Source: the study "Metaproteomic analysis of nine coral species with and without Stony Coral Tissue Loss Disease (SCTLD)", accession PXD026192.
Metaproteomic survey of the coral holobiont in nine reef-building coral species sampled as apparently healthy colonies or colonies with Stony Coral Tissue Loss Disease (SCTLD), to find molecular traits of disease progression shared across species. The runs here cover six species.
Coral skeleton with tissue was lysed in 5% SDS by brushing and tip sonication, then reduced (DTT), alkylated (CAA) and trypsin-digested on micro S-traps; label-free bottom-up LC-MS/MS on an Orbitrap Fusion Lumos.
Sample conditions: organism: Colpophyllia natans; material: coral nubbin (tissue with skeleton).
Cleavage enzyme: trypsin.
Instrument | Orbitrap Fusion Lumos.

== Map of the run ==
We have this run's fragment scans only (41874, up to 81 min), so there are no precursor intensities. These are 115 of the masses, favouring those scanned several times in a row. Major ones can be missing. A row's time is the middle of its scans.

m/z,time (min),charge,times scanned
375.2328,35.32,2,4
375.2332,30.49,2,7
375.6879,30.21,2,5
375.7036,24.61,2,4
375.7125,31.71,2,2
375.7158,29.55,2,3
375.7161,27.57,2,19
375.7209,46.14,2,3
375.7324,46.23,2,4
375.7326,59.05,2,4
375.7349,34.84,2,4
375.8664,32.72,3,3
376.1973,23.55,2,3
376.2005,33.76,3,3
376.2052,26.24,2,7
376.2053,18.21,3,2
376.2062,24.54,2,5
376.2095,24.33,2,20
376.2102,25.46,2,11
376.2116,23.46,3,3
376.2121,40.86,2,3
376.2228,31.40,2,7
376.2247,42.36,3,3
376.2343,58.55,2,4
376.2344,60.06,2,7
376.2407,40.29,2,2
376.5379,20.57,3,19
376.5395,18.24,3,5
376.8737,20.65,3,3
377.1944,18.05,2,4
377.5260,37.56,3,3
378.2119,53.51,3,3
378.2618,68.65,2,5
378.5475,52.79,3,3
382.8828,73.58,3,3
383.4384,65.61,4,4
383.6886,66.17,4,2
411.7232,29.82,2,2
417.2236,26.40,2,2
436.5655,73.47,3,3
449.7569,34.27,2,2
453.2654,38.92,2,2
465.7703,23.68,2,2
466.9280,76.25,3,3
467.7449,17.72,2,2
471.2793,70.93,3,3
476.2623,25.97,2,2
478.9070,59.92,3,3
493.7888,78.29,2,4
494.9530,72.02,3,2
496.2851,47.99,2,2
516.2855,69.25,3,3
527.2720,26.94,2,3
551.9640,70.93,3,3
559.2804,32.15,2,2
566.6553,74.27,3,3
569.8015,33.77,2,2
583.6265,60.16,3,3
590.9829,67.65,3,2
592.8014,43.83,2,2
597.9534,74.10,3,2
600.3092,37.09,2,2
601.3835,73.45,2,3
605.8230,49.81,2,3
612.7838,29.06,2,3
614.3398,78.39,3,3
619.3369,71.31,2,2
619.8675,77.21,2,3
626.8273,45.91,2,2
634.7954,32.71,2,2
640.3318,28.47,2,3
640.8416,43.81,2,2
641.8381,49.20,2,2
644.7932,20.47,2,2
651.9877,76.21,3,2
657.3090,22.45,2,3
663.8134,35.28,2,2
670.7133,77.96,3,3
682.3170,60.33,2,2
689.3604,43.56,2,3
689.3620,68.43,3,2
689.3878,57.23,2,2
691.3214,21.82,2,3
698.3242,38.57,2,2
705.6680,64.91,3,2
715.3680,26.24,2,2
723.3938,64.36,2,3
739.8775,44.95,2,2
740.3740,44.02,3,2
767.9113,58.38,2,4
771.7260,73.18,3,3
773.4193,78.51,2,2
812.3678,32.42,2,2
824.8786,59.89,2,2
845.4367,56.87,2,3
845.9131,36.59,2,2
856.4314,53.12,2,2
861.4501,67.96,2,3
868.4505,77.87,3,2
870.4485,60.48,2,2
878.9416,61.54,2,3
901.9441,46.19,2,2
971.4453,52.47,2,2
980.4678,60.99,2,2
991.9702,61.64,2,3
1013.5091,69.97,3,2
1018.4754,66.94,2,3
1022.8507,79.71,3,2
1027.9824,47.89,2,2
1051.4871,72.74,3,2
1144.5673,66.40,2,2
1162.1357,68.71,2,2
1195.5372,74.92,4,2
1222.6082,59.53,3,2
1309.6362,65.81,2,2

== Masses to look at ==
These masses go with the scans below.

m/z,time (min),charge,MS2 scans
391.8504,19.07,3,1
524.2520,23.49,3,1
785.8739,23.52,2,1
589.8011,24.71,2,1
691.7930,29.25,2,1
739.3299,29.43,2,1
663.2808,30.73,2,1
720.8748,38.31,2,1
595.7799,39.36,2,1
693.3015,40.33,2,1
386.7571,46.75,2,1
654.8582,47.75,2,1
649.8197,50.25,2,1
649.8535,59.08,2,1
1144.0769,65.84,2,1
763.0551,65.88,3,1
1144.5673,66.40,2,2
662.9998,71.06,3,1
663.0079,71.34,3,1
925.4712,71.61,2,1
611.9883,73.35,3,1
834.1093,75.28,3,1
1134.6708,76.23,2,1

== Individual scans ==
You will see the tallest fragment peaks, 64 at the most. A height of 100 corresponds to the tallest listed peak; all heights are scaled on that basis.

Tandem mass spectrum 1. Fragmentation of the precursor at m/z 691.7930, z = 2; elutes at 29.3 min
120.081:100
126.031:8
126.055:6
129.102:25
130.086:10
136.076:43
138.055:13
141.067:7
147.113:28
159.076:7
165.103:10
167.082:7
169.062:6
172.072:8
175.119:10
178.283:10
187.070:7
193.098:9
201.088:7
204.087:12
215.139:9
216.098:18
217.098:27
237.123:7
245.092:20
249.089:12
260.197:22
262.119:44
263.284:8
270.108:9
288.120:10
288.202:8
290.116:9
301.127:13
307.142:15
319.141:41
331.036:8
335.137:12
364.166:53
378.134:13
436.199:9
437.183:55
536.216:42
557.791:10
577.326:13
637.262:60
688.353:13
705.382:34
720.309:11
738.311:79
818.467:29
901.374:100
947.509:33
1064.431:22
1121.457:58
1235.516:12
Interpretation: FNGYYTTGDGC[Carbamidomethyl]K
Estimated probability: 0.99
Fragment annotation: 120.08 Imm-F, 901.37 y8, 738.31 y7, 637.26 y6, 1121.46 y10, 364.17 y3, 262.12 b2, 136.08 Imm-Y, 536.22 y5, 319.14 b3, 147.11 y1, 129.10 y1-H2O, 1064.43 y9, 245.09 b2-NH3, 307.14 y2, 301.13 b3-H2O, 335.14 int. NGY, 130.09 y1-NH3, 290.12 y2-NH3, 172.07 int. NG, 141.07 int. TG-H2O, 159.08 int. TG

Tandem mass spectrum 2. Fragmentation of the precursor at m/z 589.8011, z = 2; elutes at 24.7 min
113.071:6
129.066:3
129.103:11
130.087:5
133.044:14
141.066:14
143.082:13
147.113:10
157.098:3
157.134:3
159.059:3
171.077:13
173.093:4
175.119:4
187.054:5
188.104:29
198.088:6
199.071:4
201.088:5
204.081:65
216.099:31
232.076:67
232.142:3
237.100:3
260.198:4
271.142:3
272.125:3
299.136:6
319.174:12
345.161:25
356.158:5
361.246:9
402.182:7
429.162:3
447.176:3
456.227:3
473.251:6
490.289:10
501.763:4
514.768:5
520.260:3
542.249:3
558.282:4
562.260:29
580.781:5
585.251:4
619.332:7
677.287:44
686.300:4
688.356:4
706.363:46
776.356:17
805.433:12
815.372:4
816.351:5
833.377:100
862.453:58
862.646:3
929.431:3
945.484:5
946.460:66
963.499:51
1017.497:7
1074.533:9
Interpretation: unidentified

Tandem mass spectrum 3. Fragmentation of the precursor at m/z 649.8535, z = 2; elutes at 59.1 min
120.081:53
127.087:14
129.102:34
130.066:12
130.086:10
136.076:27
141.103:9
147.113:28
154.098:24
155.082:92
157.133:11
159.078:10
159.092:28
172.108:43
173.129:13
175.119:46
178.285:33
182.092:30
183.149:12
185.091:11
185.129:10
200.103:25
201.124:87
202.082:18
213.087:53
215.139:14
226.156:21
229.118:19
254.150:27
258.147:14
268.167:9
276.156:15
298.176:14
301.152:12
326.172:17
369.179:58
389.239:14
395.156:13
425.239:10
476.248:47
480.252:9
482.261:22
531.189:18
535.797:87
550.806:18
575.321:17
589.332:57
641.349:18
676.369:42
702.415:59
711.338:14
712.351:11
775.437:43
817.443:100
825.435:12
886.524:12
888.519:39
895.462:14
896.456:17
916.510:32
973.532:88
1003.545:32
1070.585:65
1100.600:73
Interpretation: N[Deamidated]LPGVDILSVDR
Estimated probability: 0.95
Fragment annotation: 817.44 y7, 973.53 y9, 535.80 y10(2+), 201.12 a2, 1070.59 y10, 702.42 y6, 369.18 int. PGVD, 589.33 y5, 476.25 y4, 175.12 y1, 916.51 y8, 254.15 int. PGV, 482.26 b5, 229.12 b2, 326.17 b3, 298.18 a3, 268.17 int. LPG

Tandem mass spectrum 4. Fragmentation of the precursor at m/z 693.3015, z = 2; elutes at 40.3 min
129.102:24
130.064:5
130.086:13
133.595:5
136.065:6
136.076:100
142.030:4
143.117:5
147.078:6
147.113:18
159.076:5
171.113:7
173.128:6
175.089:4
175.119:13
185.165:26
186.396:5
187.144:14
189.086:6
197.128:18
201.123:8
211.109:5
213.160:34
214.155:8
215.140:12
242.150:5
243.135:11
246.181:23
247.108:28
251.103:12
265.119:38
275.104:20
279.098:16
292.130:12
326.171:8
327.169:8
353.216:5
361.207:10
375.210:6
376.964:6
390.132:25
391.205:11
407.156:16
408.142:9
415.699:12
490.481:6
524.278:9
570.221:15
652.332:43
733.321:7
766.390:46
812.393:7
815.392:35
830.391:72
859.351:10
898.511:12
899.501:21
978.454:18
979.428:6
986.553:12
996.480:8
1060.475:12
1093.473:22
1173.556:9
Interpretation: EYDYYGAYDVK
Estimated probability: 0.99
Fragment annotation: 136.08 Imm-Y, 652.33 y6, 265.12 a2, 815.39 y7, 390.13 b3-H2O, 129.10 y1-H2O, 246.18 y2, 1093.47 y9, 275.10 b2-H2O, 147.11 y1, 978.45 y8, 407.16 int. GAYD, 130.09 y1-NH3, 292.13 int. YGA, 361.21 y3, 408.14 b3, 524.28 y4

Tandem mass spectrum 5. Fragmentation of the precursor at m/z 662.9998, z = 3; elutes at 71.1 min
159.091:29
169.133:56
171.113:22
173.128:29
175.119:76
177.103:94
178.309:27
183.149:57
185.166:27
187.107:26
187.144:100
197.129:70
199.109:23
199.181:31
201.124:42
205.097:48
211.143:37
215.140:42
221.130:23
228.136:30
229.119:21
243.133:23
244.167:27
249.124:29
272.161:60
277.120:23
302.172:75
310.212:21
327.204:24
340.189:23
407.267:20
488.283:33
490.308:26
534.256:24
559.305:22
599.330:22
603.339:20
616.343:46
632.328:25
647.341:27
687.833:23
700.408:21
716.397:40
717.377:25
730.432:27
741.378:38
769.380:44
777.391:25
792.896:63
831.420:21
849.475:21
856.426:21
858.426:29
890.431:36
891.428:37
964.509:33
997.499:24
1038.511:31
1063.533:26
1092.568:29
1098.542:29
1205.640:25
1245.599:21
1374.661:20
Interpretation: TGIMPIEFTLDHTGPMAR
Estimated probability: 0.99
Fragment annotation: 175.12 y1, 792.90 y14(2+), 272.16 b3, 769.38 y7, 858.43 y15(2+), 1098.54 y10, 244.17 a3, 632.33 y6, 997.50 y9, 340.19 int. PIE, 687.83 y12(2+), 229.12 y4-NH3(2+), 1245.60 y11, 1374.66 y12

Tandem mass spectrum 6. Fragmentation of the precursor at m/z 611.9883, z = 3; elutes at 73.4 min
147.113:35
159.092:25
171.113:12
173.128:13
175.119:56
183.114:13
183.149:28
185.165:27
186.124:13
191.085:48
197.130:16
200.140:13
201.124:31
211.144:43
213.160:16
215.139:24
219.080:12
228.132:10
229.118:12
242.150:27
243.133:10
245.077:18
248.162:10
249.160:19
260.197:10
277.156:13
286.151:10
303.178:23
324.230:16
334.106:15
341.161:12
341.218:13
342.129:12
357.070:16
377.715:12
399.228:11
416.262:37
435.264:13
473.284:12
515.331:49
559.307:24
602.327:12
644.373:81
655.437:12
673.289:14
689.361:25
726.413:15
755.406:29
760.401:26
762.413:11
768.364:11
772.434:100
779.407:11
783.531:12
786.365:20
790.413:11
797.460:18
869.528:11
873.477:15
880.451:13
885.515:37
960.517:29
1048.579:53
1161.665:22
Interpretation: SMDEPLLYLQQ[Deamidated]VLQR
Estimated probability: 0.99
Fragment annotation: 772.43 y6, 644.37 y5, 175.12 y1, 1048.58 y8, 515.33 y4, 191.09 a2, 211.14 int. PL, 416.26 y3, 885.52 y7, 201.12 int. Q[Deamidated]V-CO, 755.41 y6-NH3, 183.15 int. PL-CO, 242.15 int. LQ, 185.17 int. VL-CO, 303.18 y2, 1161.67 y9, 786.37 b7, 249.16 int. LY-CO, 245.08 int. DE, 213.16 int. VL, 324.23 int. PLL, 334.11 b3, 673.29 b6, 277.16 int. LY, 341.22 int. VLQ, 229.12 int. Q[Deamidated]V, 219.08 b2, 342.13 int. DEP, 768.36 b7-H2O, 286.15 y2-NH3

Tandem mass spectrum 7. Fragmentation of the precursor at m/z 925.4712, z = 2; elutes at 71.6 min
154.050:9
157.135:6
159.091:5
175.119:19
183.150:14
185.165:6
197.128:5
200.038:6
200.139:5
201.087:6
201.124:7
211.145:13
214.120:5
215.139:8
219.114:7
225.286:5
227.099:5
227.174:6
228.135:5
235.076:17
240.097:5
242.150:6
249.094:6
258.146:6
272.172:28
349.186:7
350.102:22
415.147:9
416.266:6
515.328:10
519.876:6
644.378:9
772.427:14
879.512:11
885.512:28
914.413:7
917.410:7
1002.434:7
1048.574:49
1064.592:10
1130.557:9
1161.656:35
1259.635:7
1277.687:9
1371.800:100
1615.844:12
Relative to scan 6, this peptide measures about 15.98 Da heavier. The peaks in common include that scan's y1, y3, y4, y5, y6, y7, y8 and y9.
Interpretation: SM[Oxidation]DEPLLYLQQ[Deamidated]VLQR
Estimated probability: 0.90
Not ruled out: SM[Oxidation]DEPLLYLQ[Deamidated]QVLQR (0.10)
Localization is not certain.
Fragment annotation, taking the likeliest candidate: 1371.80 y11, 1048.57 y8, 1161.66 y9, 885.51 y7, 350.10 b3, 175.12 y1, 235.08 b2, 772.43 y6, 183.15 int. PL-CO, 211.15 int. PL, 1615.84 y13, 515.33 y4, 644.38 y5, 415.15 b4-CH4SO, 416.27 y3, 242.15 int. LQ, 227.17 int. LL

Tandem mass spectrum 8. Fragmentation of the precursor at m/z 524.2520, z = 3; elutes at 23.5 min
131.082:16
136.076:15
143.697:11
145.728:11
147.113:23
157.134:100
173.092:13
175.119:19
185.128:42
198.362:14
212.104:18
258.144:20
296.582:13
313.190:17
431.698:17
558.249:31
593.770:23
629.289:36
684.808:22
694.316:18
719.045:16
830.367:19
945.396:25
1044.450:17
Interpretation: ALEAAAVDHSSDEQK
Estimated probability: 0.99
Fragment annotation: 157.13 a2, 185.13 b2, 629.29 y12(2+), 558.25 y10(2+), 945.40 y8, 147.11 y1, 593.77 y11(2+), 684.81 y13-H2O(2+), 258.14 y2-NH3, 830.37 y7, 1044.45 y9

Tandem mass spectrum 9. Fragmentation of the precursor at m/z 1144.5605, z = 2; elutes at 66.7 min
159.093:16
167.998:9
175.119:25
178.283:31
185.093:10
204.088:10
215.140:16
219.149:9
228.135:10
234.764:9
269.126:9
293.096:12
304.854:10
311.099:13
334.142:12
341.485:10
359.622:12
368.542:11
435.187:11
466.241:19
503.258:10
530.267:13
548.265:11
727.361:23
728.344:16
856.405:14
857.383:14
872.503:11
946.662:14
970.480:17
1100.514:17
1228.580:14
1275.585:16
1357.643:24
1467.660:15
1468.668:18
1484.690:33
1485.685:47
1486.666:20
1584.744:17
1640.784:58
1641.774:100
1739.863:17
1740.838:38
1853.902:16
Interpretation: FAN[Deamidated]TLVGVQQEMLEFNQYR
Estimated probability: 0.90
Not ruled out: FAN[Deamidated]TLVGVQEQMLEFNQYR (0.05)
The order of two neighbouring residues is in doubt.
Fragment annotation, taking the likeliest candidate: 1641.77 y13, 1485.69 y11, 1740.84 y14, 175.12 y1, 1357.64 y10, 727.36 y5, 466.24 y3, 1468.67 y11-NH3, 1100.51 y8, 1584.74 y12, 215.14 int. TL, 1853.90 y15, 1467.66 y11-H2O, 856.41 y6, 530.27 b5-H2O, 334.14 b3, 548.27 b5, 435.19 b4, 228.14 int. VQ

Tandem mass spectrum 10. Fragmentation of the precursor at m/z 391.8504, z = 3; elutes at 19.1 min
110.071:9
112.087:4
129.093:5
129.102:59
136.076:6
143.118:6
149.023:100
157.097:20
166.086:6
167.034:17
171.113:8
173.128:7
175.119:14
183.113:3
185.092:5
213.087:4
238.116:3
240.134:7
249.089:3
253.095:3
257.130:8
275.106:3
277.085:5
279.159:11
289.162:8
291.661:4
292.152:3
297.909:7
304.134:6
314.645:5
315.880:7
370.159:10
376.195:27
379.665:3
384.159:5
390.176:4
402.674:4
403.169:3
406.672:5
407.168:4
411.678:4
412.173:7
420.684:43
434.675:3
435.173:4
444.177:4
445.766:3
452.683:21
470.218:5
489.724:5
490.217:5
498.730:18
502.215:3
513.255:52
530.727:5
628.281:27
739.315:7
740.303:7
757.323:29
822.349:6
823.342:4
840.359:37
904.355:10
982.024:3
Interpretation: LGVM[Oxidation]EDHSNR
Estimated probability: 0.99
Fragment annotation: 513.26 y4, 420.68 y7-CH4SO(2+), 840.36 y7-CH4SO, 757.32 y6, 628.28 y5, 376.20 y3, 452.68 y7(2+), 498.73 y9-CH4SO(2+), 175.12 y1, 904.36 y7, 370.16 y6-H2O(2+), 110.07 Imm-H, 171.11 b2, 289.16 y2, 257.13 y4(2+), 740.30 y6-NH3, 739.32 y6-H2O, 304.13 int. GVM[Oxidation], 143.12 a2, 314.65 y5(2+), 530.73 y9(2+), 470.22 y8-CH4SO(2+), 112.09 Imm-R-NH3, 502.22 y8(2+)

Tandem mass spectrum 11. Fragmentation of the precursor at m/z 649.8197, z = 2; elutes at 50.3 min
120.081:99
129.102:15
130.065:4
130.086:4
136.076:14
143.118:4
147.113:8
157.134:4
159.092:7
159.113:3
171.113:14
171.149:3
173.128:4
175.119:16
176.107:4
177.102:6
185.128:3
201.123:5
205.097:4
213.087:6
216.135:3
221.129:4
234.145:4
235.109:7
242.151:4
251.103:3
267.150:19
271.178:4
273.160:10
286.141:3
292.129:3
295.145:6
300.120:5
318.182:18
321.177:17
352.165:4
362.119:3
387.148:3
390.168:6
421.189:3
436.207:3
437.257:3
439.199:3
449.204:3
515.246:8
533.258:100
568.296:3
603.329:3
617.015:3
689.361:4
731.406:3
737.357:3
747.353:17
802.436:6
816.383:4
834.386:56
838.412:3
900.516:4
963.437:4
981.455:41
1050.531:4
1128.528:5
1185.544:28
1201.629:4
Interpretation: IGFFSVDPDSSK
Estimated probability: 0.99
Fragment annotation: 533.26 y5, 120.08 Imm-F, 834.39 y8, 981.46 y9, 1185.54 y11, 267.15 int. FF-CO, 318.18 b3, 747.35 y7, 321.18 y3, 129.10 y1-H2O, 171.11 b2, 515.25 y5-H2O, 147.11 y1, 235.11 int. FS, 295.15 int. FF, 213.09 int. DP, 177.10 int. GF-CO, 1128.53 y10, 300.12 int. PDS, 130.09 y1-NH3, 143.12 a2, 205.10 int. GF, 234.15 y2, 963.44 y9-H2O, 352.17 int. GFF, 436.21 y4, 216.14 y2-H2O, 439.20 int. GFFS, 449.20 int. FSVD

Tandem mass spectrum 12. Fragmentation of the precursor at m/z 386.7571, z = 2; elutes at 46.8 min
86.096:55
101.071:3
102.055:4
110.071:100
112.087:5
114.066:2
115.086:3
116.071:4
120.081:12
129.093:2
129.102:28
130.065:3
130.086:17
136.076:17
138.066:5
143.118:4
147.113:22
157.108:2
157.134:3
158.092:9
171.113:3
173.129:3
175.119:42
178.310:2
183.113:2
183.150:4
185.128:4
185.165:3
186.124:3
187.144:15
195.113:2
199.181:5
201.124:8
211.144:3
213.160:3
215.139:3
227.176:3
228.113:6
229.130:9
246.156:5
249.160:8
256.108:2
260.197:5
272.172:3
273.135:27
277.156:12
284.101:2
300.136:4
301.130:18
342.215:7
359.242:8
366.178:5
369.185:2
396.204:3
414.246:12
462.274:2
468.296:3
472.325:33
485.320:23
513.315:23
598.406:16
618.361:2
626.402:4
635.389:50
Interpretation: not identified

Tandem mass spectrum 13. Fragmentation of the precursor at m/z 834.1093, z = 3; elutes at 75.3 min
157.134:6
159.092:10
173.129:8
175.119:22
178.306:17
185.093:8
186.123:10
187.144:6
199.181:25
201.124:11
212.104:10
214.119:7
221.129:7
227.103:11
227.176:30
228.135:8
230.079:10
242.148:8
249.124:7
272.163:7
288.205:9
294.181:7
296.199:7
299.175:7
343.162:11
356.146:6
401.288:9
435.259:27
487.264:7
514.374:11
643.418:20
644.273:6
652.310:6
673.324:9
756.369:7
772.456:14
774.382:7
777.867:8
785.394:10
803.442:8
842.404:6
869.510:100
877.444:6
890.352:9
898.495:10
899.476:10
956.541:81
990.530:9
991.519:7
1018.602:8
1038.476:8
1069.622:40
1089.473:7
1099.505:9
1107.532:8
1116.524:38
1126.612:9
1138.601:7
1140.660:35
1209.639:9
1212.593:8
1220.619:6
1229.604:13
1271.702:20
Interpretation: LNEGEELEELM[Oxidation]KLSPEELLLR
Estimated probability: 0.90
Fragment annotation: 869.51 y7, 956.54 y8, 1069.62 y9, 435.26 y7(2+), 175.12 y1, 643.42 y5, 772.46 y6, 514.37 y4, 401.29 y3, 288.21 y2, 228.14 b2, 356.15 int. PEE

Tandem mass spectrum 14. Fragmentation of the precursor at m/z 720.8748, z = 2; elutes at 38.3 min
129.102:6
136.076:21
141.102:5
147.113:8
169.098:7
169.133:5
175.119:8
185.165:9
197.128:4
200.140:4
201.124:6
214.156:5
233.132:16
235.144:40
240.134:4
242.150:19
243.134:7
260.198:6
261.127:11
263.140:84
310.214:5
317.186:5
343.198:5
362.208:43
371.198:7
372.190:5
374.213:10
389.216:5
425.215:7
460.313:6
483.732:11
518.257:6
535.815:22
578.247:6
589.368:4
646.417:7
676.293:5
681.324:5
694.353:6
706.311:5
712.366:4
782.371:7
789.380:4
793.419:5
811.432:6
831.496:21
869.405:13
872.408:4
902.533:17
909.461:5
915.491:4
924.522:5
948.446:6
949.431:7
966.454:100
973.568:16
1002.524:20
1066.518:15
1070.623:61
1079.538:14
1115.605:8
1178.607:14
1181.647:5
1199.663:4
Interpretation: YVVIPSTYEQNK
Estimated probability: 0.99
Fragment annotation: 966.45 y8, 263.14 b2, 362.21 b3, 235.14 a2, 136.08 Imm-Y, 1079.54 y9, 1178.61 y10, 869.41 y7, 483.73 y8(2+), 147.11 y1, 782.37 y6, 949.43 y8-NH3, 518.26 y4, 129.10 y1-H2O, 948.45 y8-H2O, 578.25 int. PSTYE, 372.19 y3-NH3, 706.31 int. PSTYEQ, 389.22 y3, 681.32 y5, 310.21 int. VIP, 712.37 p-NH3(2+)

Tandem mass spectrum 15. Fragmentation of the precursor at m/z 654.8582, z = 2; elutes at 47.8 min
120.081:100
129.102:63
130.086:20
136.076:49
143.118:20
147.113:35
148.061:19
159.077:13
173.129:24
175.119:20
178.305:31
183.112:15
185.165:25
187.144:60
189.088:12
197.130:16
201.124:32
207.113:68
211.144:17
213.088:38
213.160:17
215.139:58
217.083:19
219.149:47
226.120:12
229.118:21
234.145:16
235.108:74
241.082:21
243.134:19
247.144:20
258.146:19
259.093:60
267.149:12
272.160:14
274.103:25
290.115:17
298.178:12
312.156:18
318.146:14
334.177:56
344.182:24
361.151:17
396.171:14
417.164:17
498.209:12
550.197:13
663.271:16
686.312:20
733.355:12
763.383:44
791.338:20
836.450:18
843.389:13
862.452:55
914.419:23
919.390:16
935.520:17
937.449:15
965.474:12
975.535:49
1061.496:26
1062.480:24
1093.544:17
Interpretation: SFVLVSEEAISK
Estimated probability: 0.99
Fragment annotation: 120.08 Imm-F, 235.11 b2, 207.11 a2, 129.10 y1-H2O, 334.18 b3, 862.45 y8, 975.54 y9, 763.38 y7, 147.11 y1, 130.09 y1-NH3, 417.16 int. SEEA, 234.15 y2, 272.16 int. AIS

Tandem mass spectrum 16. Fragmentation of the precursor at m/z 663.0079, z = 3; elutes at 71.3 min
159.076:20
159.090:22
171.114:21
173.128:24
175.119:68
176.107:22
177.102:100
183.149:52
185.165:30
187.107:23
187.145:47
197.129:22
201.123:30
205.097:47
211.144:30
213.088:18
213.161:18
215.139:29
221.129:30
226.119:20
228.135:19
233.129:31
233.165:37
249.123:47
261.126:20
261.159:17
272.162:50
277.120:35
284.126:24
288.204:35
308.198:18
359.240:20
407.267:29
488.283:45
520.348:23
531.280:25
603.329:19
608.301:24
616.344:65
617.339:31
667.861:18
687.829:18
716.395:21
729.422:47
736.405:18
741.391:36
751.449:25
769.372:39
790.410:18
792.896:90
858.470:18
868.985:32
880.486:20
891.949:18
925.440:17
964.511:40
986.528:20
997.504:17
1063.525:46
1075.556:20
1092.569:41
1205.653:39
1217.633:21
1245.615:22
Same precursor as scan 5 and at about the same time. The peaks in common include scan 5's b3, y1, y7, y9, y11, y12(2+) and y14(2+).
Interpretation: TGIMPIEFTLDHTGPMAR
Estimated probability: 0.90
Fragment annotation: 792.90 y14(2+), 175.12 y1, 272.16 b3, 769.37 y7, 531.28 y5, 1245.62 y11, 159.08 b2, 687.83 y12(2+), 997.50 y9

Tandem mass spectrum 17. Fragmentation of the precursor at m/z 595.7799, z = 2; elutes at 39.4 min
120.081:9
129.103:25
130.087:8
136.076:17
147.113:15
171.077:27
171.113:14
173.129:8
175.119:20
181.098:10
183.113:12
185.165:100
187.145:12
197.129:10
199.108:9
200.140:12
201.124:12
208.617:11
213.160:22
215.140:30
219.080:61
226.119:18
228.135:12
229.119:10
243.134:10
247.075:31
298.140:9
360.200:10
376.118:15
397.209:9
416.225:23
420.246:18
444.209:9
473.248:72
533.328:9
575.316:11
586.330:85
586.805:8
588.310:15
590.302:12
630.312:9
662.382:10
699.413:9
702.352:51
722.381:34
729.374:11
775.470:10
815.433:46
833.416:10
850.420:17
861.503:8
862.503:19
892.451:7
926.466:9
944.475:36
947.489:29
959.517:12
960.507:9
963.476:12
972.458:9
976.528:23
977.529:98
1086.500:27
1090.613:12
Interpretation: DMELNDLNAR
Estimated probability: 0.99
Fragment annotation: 219.08 a2, 702.35 y6, 815.43 y7, 944.48 y8, 247.08 b2, 175.12 y1, 588.31 y5, 376.12 b3, 360.20 y3, 926.47 y8-H2O

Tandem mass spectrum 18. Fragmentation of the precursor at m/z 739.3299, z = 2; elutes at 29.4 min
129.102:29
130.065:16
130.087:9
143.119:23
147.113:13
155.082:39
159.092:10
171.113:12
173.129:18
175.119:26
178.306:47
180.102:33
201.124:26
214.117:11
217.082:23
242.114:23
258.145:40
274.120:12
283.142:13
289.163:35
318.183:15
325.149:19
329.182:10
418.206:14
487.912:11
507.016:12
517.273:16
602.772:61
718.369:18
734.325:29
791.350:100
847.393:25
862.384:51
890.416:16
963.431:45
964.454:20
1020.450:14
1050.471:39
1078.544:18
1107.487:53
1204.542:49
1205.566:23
Interpretation: WSPGSTAGGC[Carbamidomethyl]VENR
Estimated probability: 0.99
Fragment annotation: 791.35 y7, 602.77 y12(2+), 1107.49 y11, 862.38 y8, 1204.54 y12, 963.43 y9, 155.08 int. PG, 1050.47 y10, 289.16 y2, 734.33 y6, 175.12 y1, 242.11 int. SPG, 517.27 y4, 418.21 y3, 274.12 b2, 159.09 Imm-W

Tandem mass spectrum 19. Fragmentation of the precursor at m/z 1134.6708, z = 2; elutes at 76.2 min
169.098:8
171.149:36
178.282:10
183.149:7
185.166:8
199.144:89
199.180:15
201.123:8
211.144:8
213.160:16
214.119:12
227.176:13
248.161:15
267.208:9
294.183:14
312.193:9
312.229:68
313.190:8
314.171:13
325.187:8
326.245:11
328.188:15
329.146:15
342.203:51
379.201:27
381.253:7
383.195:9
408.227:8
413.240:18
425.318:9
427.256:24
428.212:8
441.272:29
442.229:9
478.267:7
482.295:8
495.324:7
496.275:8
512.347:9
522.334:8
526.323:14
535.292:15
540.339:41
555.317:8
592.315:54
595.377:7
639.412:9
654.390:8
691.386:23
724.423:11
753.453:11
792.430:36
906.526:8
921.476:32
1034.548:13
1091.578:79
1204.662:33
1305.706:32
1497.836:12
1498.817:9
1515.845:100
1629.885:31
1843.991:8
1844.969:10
Interpretation: no confident match

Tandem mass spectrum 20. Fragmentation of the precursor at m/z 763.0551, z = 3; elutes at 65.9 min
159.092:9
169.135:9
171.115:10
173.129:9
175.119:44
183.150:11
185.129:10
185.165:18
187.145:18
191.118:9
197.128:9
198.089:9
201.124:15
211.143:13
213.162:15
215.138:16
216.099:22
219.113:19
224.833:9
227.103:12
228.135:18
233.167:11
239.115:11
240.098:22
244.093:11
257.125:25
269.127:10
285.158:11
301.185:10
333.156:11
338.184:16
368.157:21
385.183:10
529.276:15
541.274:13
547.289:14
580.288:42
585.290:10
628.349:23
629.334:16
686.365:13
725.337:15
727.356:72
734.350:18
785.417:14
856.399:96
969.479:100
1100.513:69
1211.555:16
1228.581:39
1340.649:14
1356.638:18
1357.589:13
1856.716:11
Compared with scan 9, the neutral mass is about 0.96 Da lighter. Recurring here: scan 9's y1, y5, y6 and y8. Moved by the same mass: scan 9's b5 to 547.29.
Interpretation: FANTLVGVQQEMLEFNQYR
Estimated probability: 0.90
Fragment annotation: 969.48 y7, 856.40 y6, 727.36 y5, 1100.51 y8, 175.12 y1, 580.29 y4, 257.13 int. QQ, 628.35 b6-H2O, 216.10 int. NT, 219.11 b2, 185.17 int. LV-CO, 734.35 y11-H2O(2+), 187.15 int. TL-CO, 228.14 int. VQ, 629.33 b6-NH3, 338.18 y2, 1211.56 y9-H2O, 215.14 int. TL, 213.16 int. LV, 529.28 b5-H2O, 785.42 b8-NH3, 547.29 b5, 333.16 b3, 285.16 int. GVQ, 198.09 int. NT-H2O, 191.12 a2, 197.13 int. TL-H2O

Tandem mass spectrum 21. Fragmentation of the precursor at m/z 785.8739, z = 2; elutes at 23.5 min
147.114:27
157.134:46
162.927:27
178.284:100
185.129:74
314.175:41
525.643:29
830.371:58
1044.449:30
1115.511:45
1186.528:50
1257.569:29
Same neutral mass as scan 8, in a different charge state and at about the same time. Shared peaks include scan 8's b2, y1, y7 and y9.
Interpretation: ALEAAAVDHSSDEQK
Estimated probability: 0.99
Fragment annotation: 185.13 b2, 830.37 y7, 1186.53 y11, 157.13 a2, 1115.51 y10, 314.18 b3, 1044.45 y9, 1257.57 y12, 147.11 y1

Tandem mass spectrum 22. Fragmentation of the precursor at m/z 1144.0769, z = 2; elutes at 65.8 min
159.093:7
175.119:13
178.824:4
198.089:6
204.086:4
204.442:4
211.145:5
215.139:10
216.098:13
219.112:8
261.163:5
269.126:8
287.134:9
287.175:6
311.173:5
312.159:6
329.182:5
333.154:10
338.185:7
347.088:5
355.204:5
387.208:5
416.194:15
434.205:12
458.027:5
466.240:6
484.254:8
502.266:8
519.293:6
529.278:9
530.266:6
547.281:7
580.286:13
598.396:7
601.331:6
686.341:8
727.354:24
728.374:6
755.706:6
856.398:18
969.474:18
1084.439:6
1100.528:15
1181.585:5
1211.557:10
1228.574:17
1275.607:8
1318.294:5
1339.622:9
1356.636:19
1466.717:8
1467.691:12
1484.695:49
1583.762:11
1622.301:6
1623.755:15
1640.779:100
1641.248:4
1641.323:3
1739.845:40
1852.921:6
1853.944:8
Same neutral mass as scan 20, at another charge and at about the same time. Recurring here: scan 20's b5, y1, y2, y4, y5, y6, y7 and y8.
Interpretation: FANTLVGVQQEMLEFNQYR
Estimated probability: 0.90
Fragment annotation: 727.35 y5, 856.40 y6, 969.47 y7, 416.19 b4-H2O, 1100.53 y8, 1623.76 y13-H2O, 580.29 y4, 175.12 y1, 434.21 b4, 1467.69 y11-H2O, 1211.56 y9-H2O, 333.15 b3, 1339.62 y10-H2O, 287.13 int. ANT, 529.28 b5-H2O, 1853.94 y15, 269.13 int. ANT-H2O, 219.11 b2, 686.34 b7-NH3, 547.28 b5, 338.19 y2, 530.27 b5-NH3, 466.24 y3, 519.29 a5, 311.17 int. NTL-H2O, 329.18 int. NTL

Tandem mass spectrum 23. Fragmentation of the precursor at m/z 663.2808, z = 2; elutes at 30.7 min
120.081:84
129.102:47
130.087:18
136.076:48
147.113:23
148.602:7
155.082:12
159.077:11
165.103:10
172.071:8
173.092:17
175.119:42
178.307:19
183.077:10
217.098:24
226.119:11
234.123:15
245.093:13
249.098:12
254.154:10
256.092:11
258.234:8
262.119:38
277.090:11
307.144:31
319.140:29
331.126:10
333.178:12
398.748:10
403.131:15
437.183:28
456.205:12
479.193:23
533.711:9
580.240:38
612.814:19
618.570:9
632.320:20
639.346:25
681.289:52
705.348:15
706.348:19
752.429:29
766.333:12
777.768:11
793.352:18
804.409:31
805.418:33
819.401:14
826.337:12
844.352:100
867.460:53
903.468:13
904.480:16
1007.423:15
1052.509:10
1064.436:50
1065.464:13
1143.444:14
Against scan 1, the neutral mass is about 57.02 Da lighter. Recurring here: that scan's b2, b3 and y1. Shifted by that mass: that scan's y3 to 307.14, y5 to 479.19, y6 to 580.24, y7 to 681.29, y8 to 844.35.
Interpretation: FNGYYTTGDGCK
Estimated probability: 0.99
Fragment annotation: 844.35 y8, 120.08 Imm-F, 681.29 y7, 1064.44 y10, 136.08 Imm-Y, 129.10 y1-H2O, 262.12 b2, 580.24 y6, 307.14 y3, 319.14 b3, 479.19 y5, 147.11 y1, 130.09 y1-NH3, 1007.42 y9, 234.12 a2, 245.09 b2-NH3, 826.34 y8-H2O, 159.08 int. TG, 331.13 int. TGDG, 172.07 int. NG

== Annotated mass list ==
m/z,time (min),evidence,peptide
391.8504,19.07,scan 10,LGVM[Oxidation]EDHSNR
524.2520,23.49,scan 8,ALEAAAVDHSSDEQK
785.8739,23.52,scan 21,ALEAAAVDHSSDEQK
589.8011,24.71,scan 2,not assigned
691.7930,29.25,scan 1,FNGYYTTGDGC[Carbamidomethyl]K
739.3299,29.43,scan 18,WSPGSTAGGC[Carbamidomethyl]VENR
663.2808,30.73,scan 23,FNGYYTTGDGCK
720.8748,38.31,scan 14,YVVIPSTYEQNK
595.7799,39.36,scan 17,DMELNDLNAR
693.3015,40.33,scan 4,EYDYYGAYDVK
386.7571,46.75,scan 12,not assigned
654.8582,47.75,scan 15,SFVLVSEEAISK
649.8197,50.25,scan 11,IGFFSVDPDSSK
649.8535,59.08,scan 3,N[Deamidated]LPGVDILSVDR
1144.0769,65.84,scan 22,FANTLVGVQQEMLEFNQYR
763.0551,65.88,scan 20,FANTLVGVQQEMLEFNQYR
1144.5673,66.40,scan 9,FAN[Deamidated]TLVGVQQEMLEFNQYR
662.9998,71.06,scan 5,TGIMPIEFTLDHTGPMAR
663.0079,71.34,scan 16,TGIMPIEFTLDHTGPMAR
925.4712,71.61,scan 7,SM[Oxidation]DEPLLYLQQ[Deamidated]VLQR (site uncertain)
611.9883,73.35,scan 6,SMDEPLLYLQQ[Deamidated]VLQR
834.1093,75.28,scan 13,LNEGEELEELM[Oxidation]KLSPEELLLR
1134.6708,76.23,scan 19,not assigned